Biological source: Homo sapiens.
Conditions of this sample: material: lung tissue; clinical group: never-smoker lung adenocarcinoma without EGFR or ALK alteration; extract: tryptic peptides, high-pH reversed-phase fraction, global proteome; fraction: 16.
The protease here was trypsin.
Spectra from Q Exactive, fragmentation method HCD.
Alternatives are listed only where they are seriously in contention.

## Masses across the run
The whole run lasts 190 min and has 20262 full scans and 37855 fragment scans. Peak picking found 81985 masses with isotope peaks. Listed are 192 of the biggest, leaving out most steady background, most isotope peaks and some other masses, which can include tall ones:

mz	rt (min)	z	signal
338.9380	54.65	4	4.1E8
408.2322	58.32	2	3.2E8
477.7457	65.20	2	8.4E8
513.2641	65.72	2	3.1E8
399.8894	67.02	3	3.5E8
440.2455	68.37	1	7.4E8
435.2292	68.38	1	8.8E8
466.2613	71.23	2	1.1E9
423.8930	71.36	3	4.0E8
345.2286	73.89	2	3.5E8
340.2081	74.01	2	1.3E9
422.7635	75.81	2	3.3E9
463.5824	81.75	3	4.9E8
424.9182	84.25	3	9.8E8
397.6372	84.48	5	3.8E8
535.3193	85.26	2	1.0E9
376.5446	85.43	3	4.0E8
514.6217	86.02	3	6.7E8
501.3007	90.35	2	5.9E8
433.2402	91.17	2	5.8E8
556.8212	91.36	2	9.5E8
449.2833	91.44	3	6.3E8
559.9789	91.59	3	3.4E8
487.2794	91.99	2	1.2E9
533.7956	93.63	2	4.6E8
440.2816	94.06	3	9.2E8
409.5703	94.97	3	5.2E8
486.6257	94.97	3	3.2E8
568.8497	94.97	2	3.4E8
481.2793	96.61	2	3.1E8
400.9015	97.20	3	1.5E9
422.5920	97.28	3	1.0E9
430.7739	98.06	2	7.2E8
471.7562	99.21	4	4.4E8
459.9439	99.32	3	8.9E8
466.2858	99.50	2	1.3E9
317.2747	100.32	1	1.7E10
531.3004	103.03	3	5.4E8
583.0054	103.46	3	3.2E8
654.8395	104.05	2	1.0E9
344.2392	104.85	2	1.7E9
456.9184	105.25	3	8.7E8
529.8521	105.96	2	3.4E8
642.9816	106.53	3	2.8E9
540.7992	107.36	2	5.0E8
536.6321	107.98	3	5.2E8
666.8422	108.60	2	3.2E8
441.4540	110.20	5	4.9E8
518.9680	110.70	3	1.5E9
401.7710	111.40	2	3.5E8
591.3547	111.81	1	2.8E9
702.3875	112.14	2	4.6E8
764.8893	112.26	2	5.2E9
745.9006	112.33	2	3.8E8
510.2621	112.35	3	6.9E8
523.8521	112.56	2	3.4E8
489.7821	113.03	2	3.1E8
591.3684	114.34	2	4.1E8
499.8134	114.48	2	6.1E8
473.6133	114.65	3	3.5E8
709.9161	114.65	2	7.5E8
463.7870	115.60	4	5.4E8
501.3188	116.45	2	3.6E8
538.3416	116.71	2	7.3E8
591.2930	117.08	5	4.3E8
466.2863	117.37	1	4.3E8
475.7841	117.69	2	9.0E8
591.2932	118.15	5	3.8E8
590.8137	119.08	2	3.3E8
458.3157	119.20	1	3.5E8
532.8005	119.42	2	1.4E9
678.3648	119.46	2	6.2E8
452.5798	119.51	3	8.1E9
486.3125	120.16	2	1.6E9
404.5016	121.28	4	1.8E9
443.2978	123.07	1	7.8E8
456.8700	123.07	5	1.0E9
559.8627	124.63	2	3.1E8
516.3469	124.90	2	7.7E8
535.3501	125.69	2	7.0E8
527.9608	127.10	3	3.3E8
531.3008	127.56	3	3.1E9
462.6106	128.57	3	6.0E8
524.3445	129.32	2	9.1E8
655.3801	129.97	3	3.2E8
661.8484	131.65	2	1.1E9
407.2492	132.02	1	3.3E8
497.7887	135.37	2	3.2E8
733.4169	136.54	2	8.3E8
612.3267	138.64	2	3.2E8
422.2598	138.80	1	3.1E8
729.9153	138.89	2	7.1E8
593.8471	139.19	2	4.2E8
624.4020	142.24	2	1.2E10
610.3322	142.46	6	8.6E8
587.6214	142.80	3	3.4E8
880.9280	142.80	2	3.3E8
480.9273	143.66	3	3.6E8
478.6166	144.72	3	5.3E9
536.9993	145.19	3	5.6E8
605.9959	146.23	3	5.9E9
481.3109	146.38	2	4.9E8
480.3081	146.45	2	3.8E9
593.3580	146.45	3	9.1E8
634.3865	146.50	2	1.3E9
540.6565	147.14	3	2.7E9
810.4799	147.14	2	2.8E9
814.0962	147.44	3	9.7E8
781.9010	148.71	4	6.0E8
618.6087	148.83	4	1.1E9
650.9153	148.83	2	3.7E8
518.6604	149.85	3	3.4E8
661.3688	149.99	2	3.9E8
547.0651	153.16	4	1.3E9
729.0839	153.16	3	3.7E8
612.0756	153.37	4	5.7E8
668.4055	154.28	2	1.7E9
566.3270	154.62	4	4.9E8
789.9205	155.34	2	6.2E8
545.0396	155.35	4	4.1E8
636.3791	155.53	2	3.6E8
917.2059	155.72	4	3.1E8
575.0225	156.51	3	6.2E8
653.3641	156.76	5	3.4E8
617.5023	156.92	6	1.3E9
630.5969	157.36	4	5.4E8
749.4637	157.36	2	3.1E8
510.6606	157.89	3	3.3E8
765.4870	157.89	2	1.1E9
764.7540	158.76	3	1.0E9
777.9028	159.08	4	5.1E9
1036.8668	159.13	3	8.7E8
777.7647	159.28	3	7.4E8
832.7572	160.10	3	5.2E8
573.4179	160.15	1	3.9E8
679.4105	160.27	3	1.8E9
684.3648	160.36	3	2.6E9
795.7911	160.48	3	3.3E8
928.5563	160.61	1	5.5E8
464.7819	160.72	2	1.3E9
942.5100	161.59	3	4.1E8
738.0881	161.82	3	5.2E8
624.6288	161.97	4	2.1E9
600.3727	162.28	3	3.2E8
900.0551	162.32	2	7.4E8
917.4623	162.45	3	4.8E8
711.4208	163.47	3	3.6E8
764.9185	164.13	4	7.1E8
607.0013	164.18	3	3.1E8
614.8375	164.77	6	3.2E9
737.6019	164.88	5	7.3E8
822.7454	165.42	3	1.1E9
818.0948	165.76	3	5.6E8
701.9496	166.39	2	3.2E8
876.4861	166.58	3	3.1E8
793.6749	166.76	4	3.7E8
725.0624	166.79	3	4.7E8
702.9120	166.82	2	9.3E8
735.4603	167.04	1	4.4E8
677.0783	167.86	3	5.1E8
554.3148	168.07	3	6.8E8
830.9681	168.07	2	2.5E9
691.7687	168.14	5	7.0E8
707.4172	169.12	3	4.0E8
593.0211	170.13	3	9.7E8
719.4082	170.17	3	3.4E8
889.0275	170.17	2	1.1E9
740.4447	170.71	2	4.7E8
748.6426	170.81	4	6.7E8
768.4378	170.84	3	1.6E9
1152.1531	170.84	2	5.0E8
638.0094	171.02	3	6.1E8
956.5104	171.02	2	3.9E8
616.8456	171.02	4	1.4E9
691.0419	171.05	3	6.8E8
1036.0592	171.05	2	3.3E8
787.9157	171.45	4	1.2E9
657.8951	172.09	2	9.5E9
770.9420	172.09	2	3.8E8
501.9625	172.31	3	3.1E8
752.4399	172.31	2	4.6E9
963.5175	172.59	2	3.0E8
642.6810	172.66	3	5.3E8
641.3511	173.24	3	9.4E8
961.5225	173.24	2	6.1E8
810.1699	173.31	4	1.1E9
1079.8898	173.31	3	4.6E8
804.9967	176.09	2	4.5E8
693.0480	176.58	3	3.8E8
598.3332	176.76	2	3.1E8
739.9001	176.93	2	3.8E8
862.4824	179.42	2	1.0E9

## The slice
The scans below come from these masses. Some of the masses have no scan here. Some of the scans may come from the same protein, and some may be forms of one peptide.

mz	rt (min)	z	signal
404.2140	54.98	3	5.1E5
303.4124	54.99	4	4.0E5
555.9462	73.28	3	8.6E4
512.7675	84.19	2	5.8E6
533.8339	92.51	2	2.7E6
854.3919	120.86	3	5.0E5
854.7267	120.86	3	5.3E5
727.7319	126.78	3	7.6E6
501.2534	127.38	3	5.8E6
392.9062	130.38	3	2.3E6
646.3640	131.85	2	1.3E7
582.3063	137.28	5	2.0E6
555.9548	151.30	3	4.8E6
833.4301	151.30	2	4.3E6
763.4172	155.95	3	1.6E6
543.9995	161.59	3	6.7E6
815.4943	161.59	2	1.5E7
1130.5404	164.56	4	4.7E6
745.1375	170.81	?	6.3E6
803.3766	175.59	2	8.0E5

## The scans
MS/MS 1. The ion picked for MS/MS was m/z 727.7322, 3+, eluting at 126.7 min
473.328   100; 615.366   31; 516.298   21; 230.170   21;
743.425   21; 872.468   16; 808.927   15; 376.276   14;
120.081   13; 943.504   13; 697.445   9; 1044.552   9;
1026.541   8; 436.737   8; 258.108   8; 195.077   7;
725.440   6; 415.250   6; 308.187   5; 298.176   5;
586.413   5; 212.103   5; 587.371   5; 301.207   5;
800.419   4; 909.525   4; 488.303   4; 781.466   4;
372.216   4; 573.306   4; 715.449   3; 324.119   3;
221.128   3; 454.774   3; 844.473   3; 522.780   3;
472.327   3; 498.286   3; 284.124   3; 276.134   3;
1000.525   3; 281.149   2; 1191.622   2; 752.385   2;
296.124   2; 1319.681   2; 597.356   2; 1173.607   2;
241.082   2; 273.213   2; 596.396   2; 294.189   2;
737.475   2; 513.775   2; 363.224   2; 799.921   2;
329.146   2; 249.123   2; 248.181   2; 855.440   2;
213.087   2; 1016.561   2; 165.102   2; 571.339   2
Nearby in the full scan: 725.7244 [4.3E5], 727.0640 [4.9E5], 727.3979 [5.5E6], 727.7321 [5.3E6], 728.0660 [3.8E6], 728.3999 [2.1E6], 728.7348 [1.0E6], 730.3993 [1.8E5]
Assignments: 120.081 = imm(F), 221.128 = int. TF-CO, 230.170 = intact tag, 249.123 = int. TF, 258.108 = int. QE, 273.213 = a1, 276.134 = int. FQ, 301.207 = b1, 329.146 = int. QEA, 376.276 = y1, 415.250 = b2, 473.328 = y2, 488.303 = a3, 498.286 = b3-H2O, 516.298 = b3, 586.413 = y3, 587.371 = a4, 597.356 = b4-H2O, 615.366 = b4, 697.445 = y4-H2O, 715.449 = y4, 743.425 = b5, 844.473 = y5-H2O, 855.440 = b6-NH3, 872.468 = b6, 943.504 = b7, 1016.561 = a8, 1026.541 = b8-H2O, 1044.552 = b8, 1173.607 = b9-H2O, 1191.622 = b9, 1319.681 = b10
Proposed sequence: [TMT6plex]-ANTVQEATFQM[Oxidation]ELPK[TMT6plex]
Chance of being right: 0.90

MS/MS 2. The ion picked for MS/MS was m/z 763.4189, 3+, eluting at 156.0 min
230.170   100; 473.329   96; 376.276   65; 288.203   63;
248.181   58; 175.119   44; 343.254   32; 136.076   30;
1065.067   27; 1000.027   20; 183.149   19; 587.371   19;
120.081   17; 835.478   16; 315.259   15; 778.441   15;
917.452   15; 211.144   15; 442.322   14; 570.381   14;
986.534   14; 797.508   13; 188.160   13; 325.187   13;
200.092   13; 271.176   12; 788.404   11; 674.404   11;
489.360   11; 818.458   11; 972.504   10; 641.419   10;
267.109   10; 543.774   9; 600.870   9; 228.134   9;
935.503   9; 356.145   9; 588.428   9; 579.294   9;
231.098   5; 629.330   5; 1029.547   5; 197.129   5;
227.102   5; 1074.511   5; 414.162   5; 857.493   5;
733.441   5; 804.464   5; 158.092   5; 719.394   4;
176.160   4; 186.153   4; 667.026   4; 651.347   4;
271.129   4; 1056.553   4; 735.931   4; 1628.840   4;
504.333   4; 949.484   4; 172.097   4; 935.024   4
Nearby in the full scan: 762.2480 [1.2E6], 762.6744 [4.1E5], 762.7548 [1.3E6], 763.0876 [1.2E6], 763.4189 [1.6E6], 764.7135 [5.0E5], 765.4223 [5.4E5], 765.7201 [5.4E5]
Assignments: 136.076 = imm(Y), 158.092 = y1-NH3, 175.119 = y1, 230.170 = intact tag, 271.176 = y2-NH3, 288.203 = y2, 315.259 = a1, 343.254 = b1, 442.322 = b2, 570.381 = b3, 641.419 = b4, 651.347 = y5, 788.404 = y6, 857.493 = b6, 917.452 = y7, 986.534 = b7
Proposed sequence: [TMT6plex]-LVQASEELLREHYAELR at M+3
Chance of being right: 0.90

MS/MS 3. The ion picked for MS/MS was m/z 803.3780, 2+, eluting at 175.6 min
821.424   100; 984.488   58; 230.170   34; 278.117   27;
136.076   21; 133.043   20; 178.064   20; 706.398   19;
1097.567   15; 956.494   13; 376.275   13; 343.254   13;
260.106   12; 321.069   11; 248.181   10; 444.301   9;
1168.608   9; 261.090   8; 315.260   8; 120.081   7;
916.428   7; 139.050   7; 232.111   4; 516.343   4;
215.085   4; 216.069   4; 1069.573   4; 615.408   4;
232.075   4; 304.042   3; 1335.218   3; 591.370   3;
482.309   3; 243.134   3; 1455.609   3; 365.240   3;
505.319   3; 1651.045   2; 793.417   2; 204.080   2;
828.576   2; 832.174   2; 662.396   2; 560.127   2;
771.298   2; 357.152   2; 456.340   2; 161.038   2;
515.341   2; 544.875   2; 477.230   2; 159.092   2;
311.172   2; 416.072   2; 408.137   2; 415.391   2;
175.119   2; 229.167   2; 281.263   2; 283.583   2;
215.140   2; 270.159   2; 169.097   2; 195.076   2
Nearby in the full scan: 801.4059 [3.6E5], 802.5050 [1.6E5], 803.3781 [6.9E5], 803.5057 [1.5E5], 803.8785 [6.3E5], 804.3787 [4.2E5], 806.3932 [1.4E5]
Assignments: 120.081 = imm(F), 133.043 = imm(C(cam)), 136.076 = imm(Y), 204.080 = int. AC[Carbamidomethyl]-CO, 230.170 = intact tag, 232.075 = int. AC[Carbamidomethyl], 260.106 = y2-H2O, 278.117 = y2, 315.260 = a1, 321.069 = int. C[Carbamidomethyl]C[Carbamidomethyl], 343.254 = b1, 444.301 = b2, 591.370 = b3, 706.398 = b4, 821.424 = b5, 956.494 = a6, 984.488 = b6, 1069.573 = a7, 1097.567 = b7, 1168.608 = b8
Proposed sequence: [TMT6plex]-ITFDDYIAC[Carbamidomethyl]C[Carbamidomethyl]V
Chance of being right: 0.99

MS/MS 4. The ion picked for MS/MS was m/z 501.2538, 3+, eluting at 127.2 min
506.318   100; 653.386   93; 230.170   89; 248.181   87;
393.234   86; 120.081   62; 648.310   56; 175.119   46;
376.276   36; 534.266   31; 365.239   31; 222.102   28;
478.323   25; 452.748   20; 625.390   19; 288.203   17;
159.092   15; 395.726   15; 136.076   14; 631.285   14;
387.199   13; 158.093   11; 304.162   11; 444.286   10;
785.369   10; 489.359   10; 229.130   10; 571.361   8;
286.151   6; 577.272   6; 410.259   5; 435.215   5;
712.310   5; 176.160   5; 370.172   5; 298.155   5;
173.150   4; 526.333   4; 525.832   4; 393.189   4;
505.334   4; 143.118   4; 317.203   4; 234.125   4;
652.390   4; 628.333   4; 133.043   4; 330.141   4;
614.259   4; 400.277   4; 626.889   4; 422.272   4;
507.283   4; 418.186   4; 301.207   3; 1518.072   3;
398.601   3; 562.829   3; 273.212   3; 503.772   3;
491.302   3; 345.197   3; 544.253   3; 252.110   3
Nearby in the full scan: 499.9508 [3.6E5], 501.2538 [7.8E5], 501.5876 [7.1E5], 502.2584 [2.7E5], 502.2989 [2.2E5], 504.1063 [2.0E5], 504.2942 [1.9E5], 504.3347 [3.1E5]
Assignments: 120.081 = imm(F), 136.076 = imm(Y), 158.093 = y1-NH3, 175.119 = y1, 230.170 = intact tag, 252.110 = int. HN, 286.151 = y2-H2O, 304.162 = y2, 365.239 = a1, 387.199 = y3-CH4SO, 393.234 = b1, 395.726 = b4++, 452.748 = b5++, 478.323 = a2, 506.318 = b2, 534.266 = y4-CH4SO, 625.390 = a3, 648.310 = y5-CH4SO, 653.386 = b3, 712.310 = y5, 785.369 = y6-CH4SO
Proposed sequence: [TMT6plex]-YIFHNFM[Oxidation]ER
Chance of being right: 0.99

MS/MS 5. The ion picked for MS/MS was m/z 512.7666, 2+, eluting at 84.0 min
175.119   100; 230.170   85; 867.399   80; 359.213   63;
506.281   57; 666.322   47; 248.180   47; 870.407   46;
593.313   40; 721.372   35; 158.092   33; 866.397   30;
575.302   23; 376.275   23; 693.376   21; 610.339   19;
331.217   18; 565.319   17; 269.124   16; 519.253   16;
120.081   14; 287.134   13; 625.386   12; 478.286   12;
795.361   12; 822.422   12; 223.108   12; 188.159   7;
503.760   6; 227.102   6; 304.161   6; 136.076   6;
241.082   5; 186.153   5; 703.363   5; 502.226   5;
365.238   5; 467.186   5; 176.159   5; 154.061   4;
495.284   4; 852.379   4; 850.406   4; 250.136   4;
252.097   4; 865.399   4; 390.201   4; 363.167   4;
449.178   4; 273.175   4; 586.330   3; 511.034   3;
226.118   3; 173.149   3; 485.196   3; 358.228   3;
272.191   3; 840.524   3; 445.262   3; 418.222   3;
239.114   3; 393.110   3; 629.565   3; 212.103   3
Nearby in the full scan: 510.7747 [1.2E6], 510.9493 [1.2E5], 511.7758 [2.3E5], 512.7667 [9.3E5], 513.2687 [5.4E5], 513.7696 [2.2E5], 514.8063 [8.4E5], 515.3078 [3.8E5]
Assignments: -
Proposed sequence: not identified

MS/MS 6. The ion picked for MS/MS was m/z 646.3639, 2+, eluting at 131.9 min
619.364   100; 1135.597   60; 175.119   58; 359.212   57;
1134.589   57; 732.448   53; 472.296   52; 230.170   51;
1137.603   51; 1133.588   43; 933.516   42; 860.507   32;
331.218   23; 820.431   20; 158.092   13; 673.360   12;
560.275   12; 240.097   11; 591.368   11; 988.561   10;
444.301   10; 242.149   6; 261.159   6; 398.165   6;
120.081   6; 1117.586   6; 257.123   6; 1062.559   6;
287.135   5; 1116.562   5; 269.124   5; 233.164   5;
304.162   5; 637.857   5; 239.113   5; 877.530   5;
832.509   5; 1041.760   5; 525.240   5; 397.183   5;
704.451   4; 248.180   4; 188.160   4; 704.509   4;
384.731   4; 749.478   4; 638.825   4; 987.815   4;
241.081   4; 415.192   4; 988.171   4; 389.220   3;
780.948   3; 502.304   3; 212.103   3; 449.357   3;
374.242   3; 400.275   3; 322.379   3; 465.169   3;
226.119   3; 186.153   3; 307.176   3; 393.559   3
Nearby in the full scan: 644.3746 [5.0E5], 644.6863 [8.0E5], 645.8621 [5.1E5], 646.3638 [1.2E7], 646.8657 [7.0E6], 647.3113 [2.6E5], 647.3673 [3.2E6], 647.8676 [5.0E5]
Assignments: 120.081 = imm(F), 158.092 = y1-NH3, 175.119 = y1, 230.170 = intact tag, 233.164 = int. LF-CO, 242.149 = int. IQ, 257.123 = int. QQ, 261.159 = int. LF, 287.135 = y2-NH3, 304.162 = y2, 331.218 = a1, 359.212 = b1, 374.242 = int. LFI, 389.220 = int. FIQ, 415.192 = y3-NH3, 444.301 = a2, 472.296 = b2, 502.304 = int. LFIQ, 560.275 = y4, 591.368 = a3, 619.364 = b3, 673.360 = y5, 704.451 = a4, 732.448 = b4, 820.431 = y6, 832.509 = a5, 860.507 = b5, 933.516 = y7, 988.561 = b6
Proposed sequence: [TMT6plex]-ELFIQQER
Chance of being right: 0.99

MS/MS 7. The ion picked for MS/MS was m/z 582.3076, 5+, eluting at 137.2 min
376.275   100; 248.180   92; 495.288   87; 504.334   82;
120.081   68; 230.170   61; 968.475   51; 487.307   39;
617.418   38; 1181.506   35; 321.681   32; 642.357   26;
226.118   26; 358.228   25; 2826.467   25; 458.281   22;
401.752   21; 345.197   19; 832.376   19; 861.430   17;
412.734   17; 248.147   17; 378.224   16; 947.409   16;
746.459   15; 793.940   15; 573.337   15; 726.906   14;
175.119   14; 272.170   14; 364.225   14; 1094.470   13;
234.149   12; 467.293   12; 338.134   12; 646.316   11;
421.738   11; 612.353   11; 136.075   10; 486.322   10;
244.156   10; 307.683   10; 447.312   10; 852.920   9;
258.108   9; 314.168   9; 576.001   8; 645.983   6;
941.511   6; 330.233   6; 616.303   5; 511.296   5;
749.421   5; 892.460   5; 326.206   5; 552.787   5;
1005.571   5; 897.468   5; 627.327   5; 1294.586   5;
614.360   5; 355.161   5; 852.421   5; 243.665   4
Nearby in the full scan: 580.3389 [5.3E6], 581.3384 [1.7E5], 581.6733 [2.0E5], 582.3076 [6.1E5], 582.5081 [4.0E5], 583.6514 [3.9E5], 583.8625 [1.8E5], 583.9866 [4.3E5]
Assignments: 120.081 = imm(F), 226.118 = int. PQ, 230.170 = intact tag, 244.156 = y2-NH3++, 248.147 = b2++, 258.108 = int. QE, 321.681 = b3++, 330.233 = a1, 355.161 = int. PQE, 358.228 = b1, 376.275 = y1, 378.224 = b4++, 412.734 = b5-H2O++, 421.738 = b5++, 467.293 = a2, 486.322 = y2-H2O, 487.307 = y2-NH3, 495.288 = b2, 504.334 = y2, 552.787 = b7++, 614.360 = a3, 617.418 = y3, 642.357 = b3, 645.983 = b15+++, 646.316 = b15+++ isotope, 746.459 = y4, 793.940 = y12++, 852.421 = b13-H2O++, 852.920 = b13-NH3++, 861.430 = b13++, 968.475 = b15++
Proposed sequence: [TMT6plex]-QHFISFDTDRSGTVDPQELQK[TMT6plex] at M+1
Chance of being right: 0.99

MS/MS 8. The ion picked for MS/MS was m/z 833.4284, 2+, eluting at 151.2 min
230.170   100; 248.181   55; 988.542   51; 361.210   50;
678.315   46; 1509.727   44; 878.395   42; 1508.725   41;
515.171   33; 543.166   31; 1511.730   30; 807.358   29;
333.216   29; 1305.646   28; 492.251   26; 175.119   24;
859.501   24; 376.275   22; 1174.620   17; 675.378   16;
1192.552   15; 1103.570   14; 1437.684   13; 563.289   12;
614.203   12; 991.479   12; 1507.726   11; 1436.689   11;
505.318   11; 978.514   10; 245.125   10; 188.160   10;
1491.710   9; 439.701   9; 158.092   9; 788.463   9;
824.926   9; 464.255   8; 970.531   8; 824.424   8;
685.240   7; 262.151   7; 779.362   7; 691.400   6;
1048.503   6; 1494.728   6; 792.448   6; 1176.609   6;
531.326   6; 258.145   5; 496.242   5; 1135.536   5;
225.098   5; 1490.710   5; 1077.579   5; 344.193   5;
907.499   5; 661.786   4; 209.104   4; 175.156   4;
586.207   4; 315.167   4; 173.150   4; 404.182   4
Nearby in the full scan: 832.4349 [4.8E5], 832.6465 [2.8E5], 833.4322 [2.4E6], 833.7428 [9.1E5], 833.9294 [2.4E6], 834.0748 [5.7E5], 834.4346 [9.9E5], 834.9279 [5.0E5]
Assignments: 158.092 = y1-NH3, 175.119 = y1, 230.170 = intact tag, 245.125 = y2-NH3, 258.145 = int. LGS, 262.151 = y2, 315.167 = int. LGSG, 333.216 = a1, 344.193 = y3-NH3, 361.210 = b1, 464.255 = a2, 492.251 = b2, 531.326 = y5, 563.289 = b3, 675.378 = y7, 678.315 = b4, 779.362 = a5, 788.463 = y8, 807.358 = b5, 824.424 = precursor-H2O++, 824.926 = precursor-H2O++ isotope, 859.501 = y9, 878.395 = b6, 970.531 = y10-H2O, 988.542 = y10, 991.479 = b7, 1048.503 = b8, 1103.570 = y11, 1135.536 = b9, 1192.552 = b10, 1305.646 = b11
Proposed sequence: [TMT6plex]-MMADEALGSGLVSR
Chance of being right: 0.99

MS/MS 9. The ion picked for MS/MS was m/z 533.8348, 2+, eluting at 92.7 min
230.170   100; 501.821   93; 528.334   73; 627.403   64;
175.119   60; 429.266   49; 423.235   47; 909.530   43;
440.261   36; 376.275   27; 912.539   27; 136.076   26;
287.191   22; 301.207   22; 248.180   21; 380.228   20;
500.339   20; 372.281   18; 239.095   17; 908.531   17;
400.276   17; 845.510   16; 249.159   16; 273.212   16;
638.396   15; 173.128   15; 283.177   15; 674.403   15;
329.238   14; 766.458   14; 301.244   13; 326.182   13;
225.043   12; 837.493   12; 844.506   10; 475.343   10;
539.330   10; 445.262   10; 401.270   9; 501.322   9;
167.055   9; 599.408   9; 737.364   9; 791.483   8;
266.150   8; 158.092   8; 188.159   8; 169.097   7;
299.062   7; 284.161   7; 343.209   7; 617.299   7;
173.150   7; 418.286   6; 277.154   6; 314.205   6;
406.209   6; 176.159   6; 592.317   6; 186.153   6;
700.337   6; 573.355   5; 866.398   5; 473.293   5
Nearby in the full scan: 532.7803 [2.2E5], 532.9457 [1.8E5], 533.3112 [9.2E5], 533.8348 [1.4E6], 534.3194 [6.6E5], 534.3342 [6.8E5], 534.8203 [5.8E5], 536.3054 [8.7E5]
Assignments: 158.092 = y1-NH3, 175.119 = y1, 230.170 = intact tag, 266.150 = int. PPA, 273.212 = a1, 301.207 = b1, 326.182 = y3-NH3, 343.209 = y3, 401.270 = a2, 423.235 = y4-NH3, 429.266 = b2, 440.261 = y4, 500.339 = a3, 528.334 = b3, 539.330 = y5, 599.408 = a4, 627.403 = b4, 638.396 = y6, 766.458 = y7
Proposed sequence: [TMT6plex]-AQVVPPAR
Chance of being right: 0.90

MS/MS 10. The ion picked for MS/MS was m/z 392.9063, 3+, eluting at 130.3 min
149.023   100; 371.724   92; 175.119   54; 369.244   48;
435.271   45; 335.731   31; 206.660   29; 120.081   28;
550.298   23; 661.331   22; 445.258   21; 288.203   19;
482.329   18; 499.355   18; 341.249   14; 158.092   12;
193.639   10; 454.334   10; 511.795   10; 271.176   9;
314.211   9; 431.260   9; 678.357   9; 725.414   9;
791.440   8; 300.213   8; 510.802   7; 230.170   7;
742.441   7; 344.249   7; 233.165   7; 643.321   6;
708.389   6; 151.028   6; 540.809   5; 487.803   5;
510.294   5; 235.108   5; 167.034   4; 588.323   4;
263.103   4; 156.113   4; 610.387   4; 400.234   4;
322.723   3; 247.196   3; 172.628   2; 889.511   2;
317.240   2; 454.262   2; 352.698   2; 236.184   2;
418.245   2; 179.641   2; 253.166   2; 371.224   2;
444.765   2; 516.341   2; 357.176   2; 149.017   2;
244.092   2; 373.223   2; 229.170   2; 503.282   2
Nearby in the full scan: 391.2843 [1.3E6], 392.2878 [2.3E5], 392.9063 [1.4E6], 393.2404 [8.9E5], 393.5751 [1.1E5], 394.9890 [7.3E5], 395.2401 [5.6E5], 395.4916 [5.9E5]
Assignments: 120.081 = imm(F), 158.092 = y1-NH3, 175.119 = y1, 193.639 = b1++, 230.170 = intact tag, 235.108 = int. DF-CO, 244.092 = int. QD, 263.103 = int. DF, 271.176 = y2-NH3, 288.203 = y2, 314.211 = b3++, 357.176 = int. LQD, 371.724 = b4++, 418.245 = y3-NH3, 435.271 = y3, 445.258 = b5++, 482.329 = b2-NH3, 499.355 = b2, 550.298 = y4, 610.387 = b3-NH3, 661.331 = y5-NH3, 678.357 = y5, 725.414 = b4-NH3, 742.441 = b4, 791.440 = y6, 889.511 = b5
Proposed sequence: [TMT6plex]-RLQDFLR
Chance of being right: 0.95
Also possible: [TMT6plex]-RIQDFLR (0.05)
The sequence fits with Ile and with Leu.

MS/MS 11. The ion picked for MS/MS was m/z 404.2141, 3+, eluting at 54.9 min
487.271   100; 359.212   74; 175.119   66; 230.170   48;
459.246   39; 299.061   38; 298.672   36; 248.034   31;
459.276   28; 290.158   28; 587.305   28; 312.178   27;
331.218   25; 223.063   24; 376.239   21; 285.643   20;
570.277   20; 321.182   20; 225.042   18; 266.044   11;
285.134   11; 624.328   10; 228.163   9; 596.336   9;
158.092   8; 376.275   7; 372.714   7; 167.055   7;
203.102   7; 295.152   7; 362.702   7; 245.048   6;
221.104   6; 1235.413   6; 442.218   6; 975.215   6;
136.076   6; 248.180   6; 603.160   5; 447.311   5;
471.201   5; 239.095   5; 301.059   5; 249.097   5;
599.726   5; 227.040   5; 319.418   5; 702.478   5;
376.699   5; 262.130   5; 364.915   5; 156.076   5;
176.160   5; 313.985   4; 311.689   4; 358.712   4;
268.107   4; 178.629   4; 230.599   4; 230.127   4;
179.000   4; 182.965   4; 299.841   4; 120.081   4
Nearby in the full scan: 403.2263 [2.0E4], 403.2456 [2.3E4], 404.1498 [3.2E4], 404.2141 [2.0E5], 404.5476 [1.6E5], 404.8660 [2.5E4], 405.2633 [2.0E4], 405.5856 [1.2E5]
Assignments: 120.081 = imm(F), 158.092 = y1-NH3, 175.119 = y1, 230.127 = y3++, 230.170 = intact tag, 285.134 = int. FH, 285.643 = y4-NH3++, 295.152 = y2-NH3, 312.178 = y2, 331.218 = a1, 359.212 = b1, 376.699 = b4++, 442.218 = y3-NH3, 459.246 = y3, 459.276 = a2, 487.271 = b2, 570.277 = y4-NH3, 587.305 = y4, 596.336 = a3, 624.328 = b3
Proposed sequence: [TMT6plex]-EQHQFHR
Chance of being right: 0.99

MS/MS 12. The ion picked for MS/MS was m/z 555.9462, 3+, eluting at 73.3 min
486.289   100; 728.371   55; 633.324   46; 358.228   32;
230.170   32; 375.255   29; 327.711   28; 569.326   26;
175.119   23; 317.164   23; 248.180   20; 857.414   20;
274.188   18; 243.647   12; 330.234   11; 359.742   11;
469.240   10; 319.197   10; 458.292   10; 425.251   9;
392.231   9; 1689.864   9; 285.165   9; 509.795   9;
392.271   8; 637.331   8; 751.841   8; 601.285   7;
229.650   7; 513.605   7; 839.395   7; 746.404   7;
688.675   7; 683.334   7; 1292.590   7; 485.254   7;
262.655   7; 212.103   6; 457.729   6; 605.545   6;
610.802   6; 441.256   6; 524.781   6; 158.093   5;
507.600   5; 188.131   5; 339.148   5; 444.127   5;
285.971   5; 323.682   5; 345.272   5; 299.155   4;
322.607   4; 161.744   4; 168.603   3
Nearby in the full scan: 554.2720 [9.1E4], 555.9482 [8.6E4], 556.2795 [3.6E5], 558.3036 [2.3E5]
Assignments: 158.093 = y1-NH3, 175.119 = y1, 230.170 = intact tag, 274.188 = y2, 330.234 = a1, 358.228 = b1, 458.292 = a2, 486.289 = b2, 569.326 = b3-CH4SO, 633.324 = b3, 746.404 = b4
Proposed sequence: [TMT6plex]-QQM[Oxidation]LEWEMAVR
Chance of being right: 0.98

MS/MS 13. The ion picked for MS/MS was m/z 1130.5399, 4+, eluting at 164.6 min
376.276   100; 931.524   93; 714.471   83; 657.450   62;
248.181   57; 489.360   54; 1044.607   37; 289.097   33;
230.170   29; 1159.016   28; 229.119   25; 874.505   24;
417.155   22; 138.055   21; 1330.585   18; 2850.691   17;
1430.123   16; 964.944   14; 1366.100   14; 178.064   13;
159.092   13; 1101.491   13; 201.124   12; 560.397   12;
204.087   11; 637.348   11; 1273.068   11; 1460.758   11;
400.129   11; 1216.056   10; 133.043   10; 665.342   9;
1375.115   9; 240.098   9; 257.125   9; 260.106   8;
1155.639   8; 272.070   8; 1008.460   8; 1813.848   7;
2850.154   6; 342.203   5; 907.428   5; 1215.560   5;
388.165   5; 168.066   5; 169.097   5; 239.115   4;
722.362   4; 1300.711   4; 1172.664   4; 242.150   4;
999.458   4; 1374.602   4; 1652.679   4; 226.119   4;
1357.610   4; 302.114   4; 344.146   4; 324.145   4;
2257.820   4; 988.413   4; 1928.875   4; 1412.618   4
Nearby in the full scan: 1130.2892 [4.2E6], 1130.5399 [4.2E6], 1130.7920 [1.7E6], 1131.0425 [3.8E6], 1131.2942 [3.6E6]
Assignments: 133.043 = imm(C(cam)), 159.092 = imm(W), 169.097 = int. PA, 201.124 = int. TV, 226.119 = int. GPA, 229.119 = int. DL, 230.170 = intact tag, 242.150 = int. QL, 257.125 = int. QQ, 260.106 = int. VC[Carbamidomethyl], 289.097 = int. C[Carbamidomethyl]Q, 302.114 = int. WD, 324.145 = int. WH, 344.146 = int. DLD, 376.276 = y1, 388.165 = int. VC[Carbamidomethyl]Q, 417.155 = int. C[Carbamidomethyl]QQ, 489.360 = y2, 560.397 = y3, 657.450 = y4, 714.471 = y5, 722.362 = y11-NH3++, 874.505 = y6, 907.428 = b14++, 931.524 = y7, 964.944 = b15++, 999.458 = b16-H2O++, 1008.460 = b16++, 1044.607 = y8, 1101.491 = b17++, 1155.639 = y9-NH3, 1159.016 = b18++, 1172.664 = y9, 1215.560 = b19++, 1216.056 = b19++ isotope, 1273.068 = b20++, 1300.711 = y10, 1330.585 = b21++, 1366.100 = b22++, 1430.123 = b23++, 1460.758 = y11, 1813.848 = b14, 1928.875 = b15
Proposed sequence: [TMT6plex]-VEIWHGGSWGTVC[Carbamidomethyl]DDSWDLDDAQVVC[Carbamidomethyl]QQLGC[Carbamidomethyl]GPALK[TMT6plex] at M+2
Chance of being right: 0.98

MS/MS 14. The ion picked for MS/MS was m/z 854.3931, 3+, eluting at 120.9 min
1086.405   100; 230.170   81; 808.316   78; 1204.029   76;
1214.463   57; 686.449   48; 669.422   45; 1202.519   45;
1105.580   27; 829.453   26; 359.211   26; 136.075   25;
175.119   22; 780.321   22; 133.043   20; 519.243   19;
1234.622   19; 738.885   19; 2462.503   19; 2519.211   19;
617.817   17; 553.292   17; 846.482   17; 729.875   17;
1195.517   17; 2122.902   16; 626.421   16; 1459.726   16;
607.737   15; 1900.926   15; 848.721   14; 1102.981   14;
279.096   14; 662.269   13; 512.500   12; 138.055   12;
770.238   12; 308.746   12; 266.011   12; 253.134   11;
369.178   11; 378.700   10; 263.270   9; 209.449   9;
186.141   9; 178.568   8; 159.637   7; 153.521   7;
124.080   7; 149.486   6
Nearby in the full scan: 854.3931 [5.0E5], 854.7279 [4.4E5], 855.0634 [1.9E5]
Assignments: 133.043 = imm(C(cam)), 136.075 = imm(Y), 175.119 = y1, 230.170 = intact tag, 279.096 = int. YD, 359.211 = b1, 519.243 = b2, 553.292 = y7++, 617.817 = y8++, 669.422 = y4-NH3, 686.449 = y4, 729.875 = y10-NH3++, 780.321 = a4, 808.316 = b4, 829.453 = y5-NH3, 846.482 = y5, 848.721 = precursor-NH3+++, 1086.405 = b6, 1105.580 = y7, 1214.463 = b7, 1234.622 = y8
Proposed sequence: [TMT6plex]-EC[Carbamidomethyl]C[Carbamidomethyl]EYDQIEC[Carbamidomethyl]VC[Carbamidomethyl]PGK[TMT6plex]R
Chance of being right: 0.99

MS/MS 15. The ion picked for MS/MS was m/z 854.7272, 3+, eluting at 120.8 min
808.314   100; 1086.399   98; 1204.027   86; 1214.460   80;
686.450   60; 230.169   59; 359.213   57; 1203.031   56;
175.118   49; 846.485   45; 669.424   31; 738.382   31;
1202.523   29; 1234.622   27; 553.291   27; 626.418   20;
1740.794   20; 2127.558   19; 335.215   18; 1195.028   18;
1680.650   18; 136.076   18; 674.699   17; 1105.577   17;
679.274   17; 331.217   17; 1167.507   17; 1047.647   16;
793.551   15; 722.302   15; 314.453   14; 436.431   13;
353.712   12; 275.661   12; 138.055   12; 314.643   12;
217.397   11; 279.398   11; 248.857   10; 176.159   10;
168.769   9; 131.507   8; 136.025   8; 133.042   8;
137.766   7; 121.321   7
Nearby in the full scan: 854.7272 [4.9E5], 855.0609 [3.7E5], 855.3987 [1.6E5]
Assignments: 133.042 = imm(C(cam)), 136.076 = imm(Y), 175.118 = y1, 230.169 = intact tag, 331.217 = a1, 335.215 = y4-NH3++, 359.213 = b1, 553.291 = y7++, 669.424 = y4-NH3, 679.274 = b3, 686.450 = y4, 738.382 = y10++, 808.314 = b4, 846.485 = y5, 1086.399 = b6, 1105.577 = y7, 1214.460 = b7, 1234.622 = y8
Proposed sequence: [TMT6plex]-EC[Carbamidomethyl]C[Carbamidomethyl]EYDQIEC[Carbamidomethyl]VC[Carbamidomethyl]PGK[TMT6plex]R at M+1
Chance of being right: 0.99

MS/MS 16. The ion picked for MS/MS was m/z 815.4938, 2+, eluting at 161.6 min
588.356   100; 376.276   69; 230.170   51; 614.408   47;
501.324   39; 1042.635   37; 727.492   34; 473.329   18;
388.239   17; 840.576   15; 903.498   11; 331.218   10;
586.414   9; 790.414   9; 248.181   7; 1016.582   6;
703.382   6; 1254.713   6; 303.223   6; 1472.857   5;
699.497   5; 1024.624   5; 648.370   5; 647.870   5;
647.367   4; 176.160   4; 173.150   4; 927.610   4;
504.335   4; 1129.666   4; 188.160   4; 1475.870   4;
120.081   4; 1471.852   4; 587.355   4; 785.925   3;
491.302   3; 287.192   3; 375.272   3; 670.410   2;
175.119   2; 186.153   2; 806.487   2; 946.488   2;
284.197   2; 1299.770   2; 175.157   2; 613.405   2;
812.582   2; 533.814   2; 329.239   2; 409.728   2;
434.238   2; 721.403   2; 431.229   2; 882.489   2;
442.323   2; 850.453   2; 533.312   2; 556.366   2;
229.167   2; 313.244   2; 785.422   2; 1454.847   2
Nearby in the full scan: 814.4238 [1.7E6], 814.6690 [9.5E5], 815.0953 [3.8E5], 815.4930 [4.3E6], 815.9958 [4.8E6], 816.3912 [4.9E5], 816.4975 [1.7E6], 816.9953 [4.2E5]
Assignments: 230.170 = intact tag, 284.197 = int. GLL, 303.223 = a1, 331.218 = b1, 376.276 = y1, 388.239 = b2, 473.329 = a3, 491.302 = y2, 501.324 = b3, 586.414 = a4, 588.356 = y3, 614.408 = b4, 699.497 = a5, 703.382 = y4, 727.492 = b5, 790.414 = y5, 806.487 = precursor-H2O++, 812.582 = a6, 840.576 = b6, 903.498 = y6, 927.610 = b7, 1016.582 = y7, 1024.624 = b8-H2O, 1042.635 = b8, 1129.666 = y8, 1254.713 = b10, 1299.770 = y10
Proposed sequence: [TMT6plex]-TGLLLLSDPDK[TMT6plex]
Chance of being right: 0.99

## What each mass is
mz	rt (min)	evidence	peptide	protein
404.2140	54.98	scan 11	[TMT6plex]-EQHQFHR	SPTBN2
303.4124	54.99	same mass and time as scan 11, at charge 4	[TMT6plex]-EQHQFHR	SPTBN2
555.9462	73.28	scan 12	[TMT6plex]-QQM[Oxidation]LEWEMAVR	SPTBN2
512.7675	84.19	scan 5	unknown	-
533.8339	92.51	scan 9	[TMT6plex]-AQVVPPAR	COG1
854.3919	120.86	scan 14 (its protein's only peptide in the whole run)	[TMT6plex]-EC[Carbamidomethyl]C[Carbamidomethyl]EYDQIEC[Carbamidomethyl]VC[Carbamidomethyl]PGK[TMT6plex]R	PAMR1 (rests on one peptide)
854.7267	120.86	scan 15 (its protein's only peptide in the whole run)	[TMT6plex]-EC[Carbamidomethyl]C[Carbamidomethyl]EYDQIEC[Carbamidomethyl]VC[Carbamidomethyl]PGK[TMT6plex]R at M+1	PAMR1 (rests on one peptide)
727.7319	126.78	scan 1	[TMT6plex]-ANTVQEATFQM[Oxidation]ELPK[TMT6plex]	ITIH4
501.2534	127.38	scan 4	[TMT6plex]-YIFHNFM[Oxidation]ER	ITIH4
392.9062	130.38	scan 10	[TMT6plex]-RLQDFLR	SPTBN2 (or a close relative)
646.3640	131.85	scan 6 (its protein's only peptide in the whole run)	[TMT6plex]-ELFIQQER	LNPEP (rests on one peptide)
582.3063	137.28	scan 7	[TMT6plex]-QHFISFDTDRSGTVDPQELQK[TMT6plex] at M+1	SRI
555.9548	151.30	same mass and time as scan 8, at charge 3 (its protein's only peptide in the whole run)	[TMT6plex]-MMADEALGSGLVSR	ECH1 (rests on one peptide)
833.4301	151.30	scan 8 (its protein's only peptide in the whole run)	[TMT6plex]-MMADEALGSGLVSR	ECH1 (rests on one peptide)
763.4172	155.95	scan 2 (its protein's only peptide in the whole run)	[TMT6plex]-LVQASEELLREHYAELR at M+3	NME3 (rests on one peptide)
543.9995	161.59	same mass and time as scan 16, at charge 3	[TMT6plex]-TGLLLLSDPDK[TMT6plex]	ITIH4
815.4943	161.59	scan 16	[TMT6plex]-TGLLLLSDPDK[TMT6plex]	ITIH4
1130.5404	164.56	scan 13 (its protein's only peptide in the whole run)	[TMT6plex]-VEIWHGGSWGTVC[Carbamidomethyl]DDSWDLDDAQVVC[Carbamidomethyl]QQLGC[Carbamidomethyl]GPALK[TMT6plex] at M+2	CD163 (rests on one peptide)
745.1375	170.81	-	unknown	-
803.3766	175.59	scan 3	[TMT6plex]-ITFDDYIAC[Carbamidomethyl]C[Carbamidomethyl]V	SRI

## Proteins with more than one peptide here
- Scans 1, 4 and 16: 3 peptides of Inter-alpha-trypsin inhibitor heavy chain H4 (ITIH4, Q14624). These scans cover residues 61-75, 538-546 and 832-842 of its 930 residues.
- Scans 3 and 7: 2 peptides of Sorcin (SRI, P30626). These scans cover residues 107-127 and 154-164 of its 198 residues.
- Scans 10, 11 and 12: 3 peptides of Spectrin beta chain, non-erythrocytic 2 (SPTBN2, O15020). These scans cover residues 1066-1072, 1425-1435 and 1489-1495 of its 2390 residues. 1 of the peptides could also come from a close relative.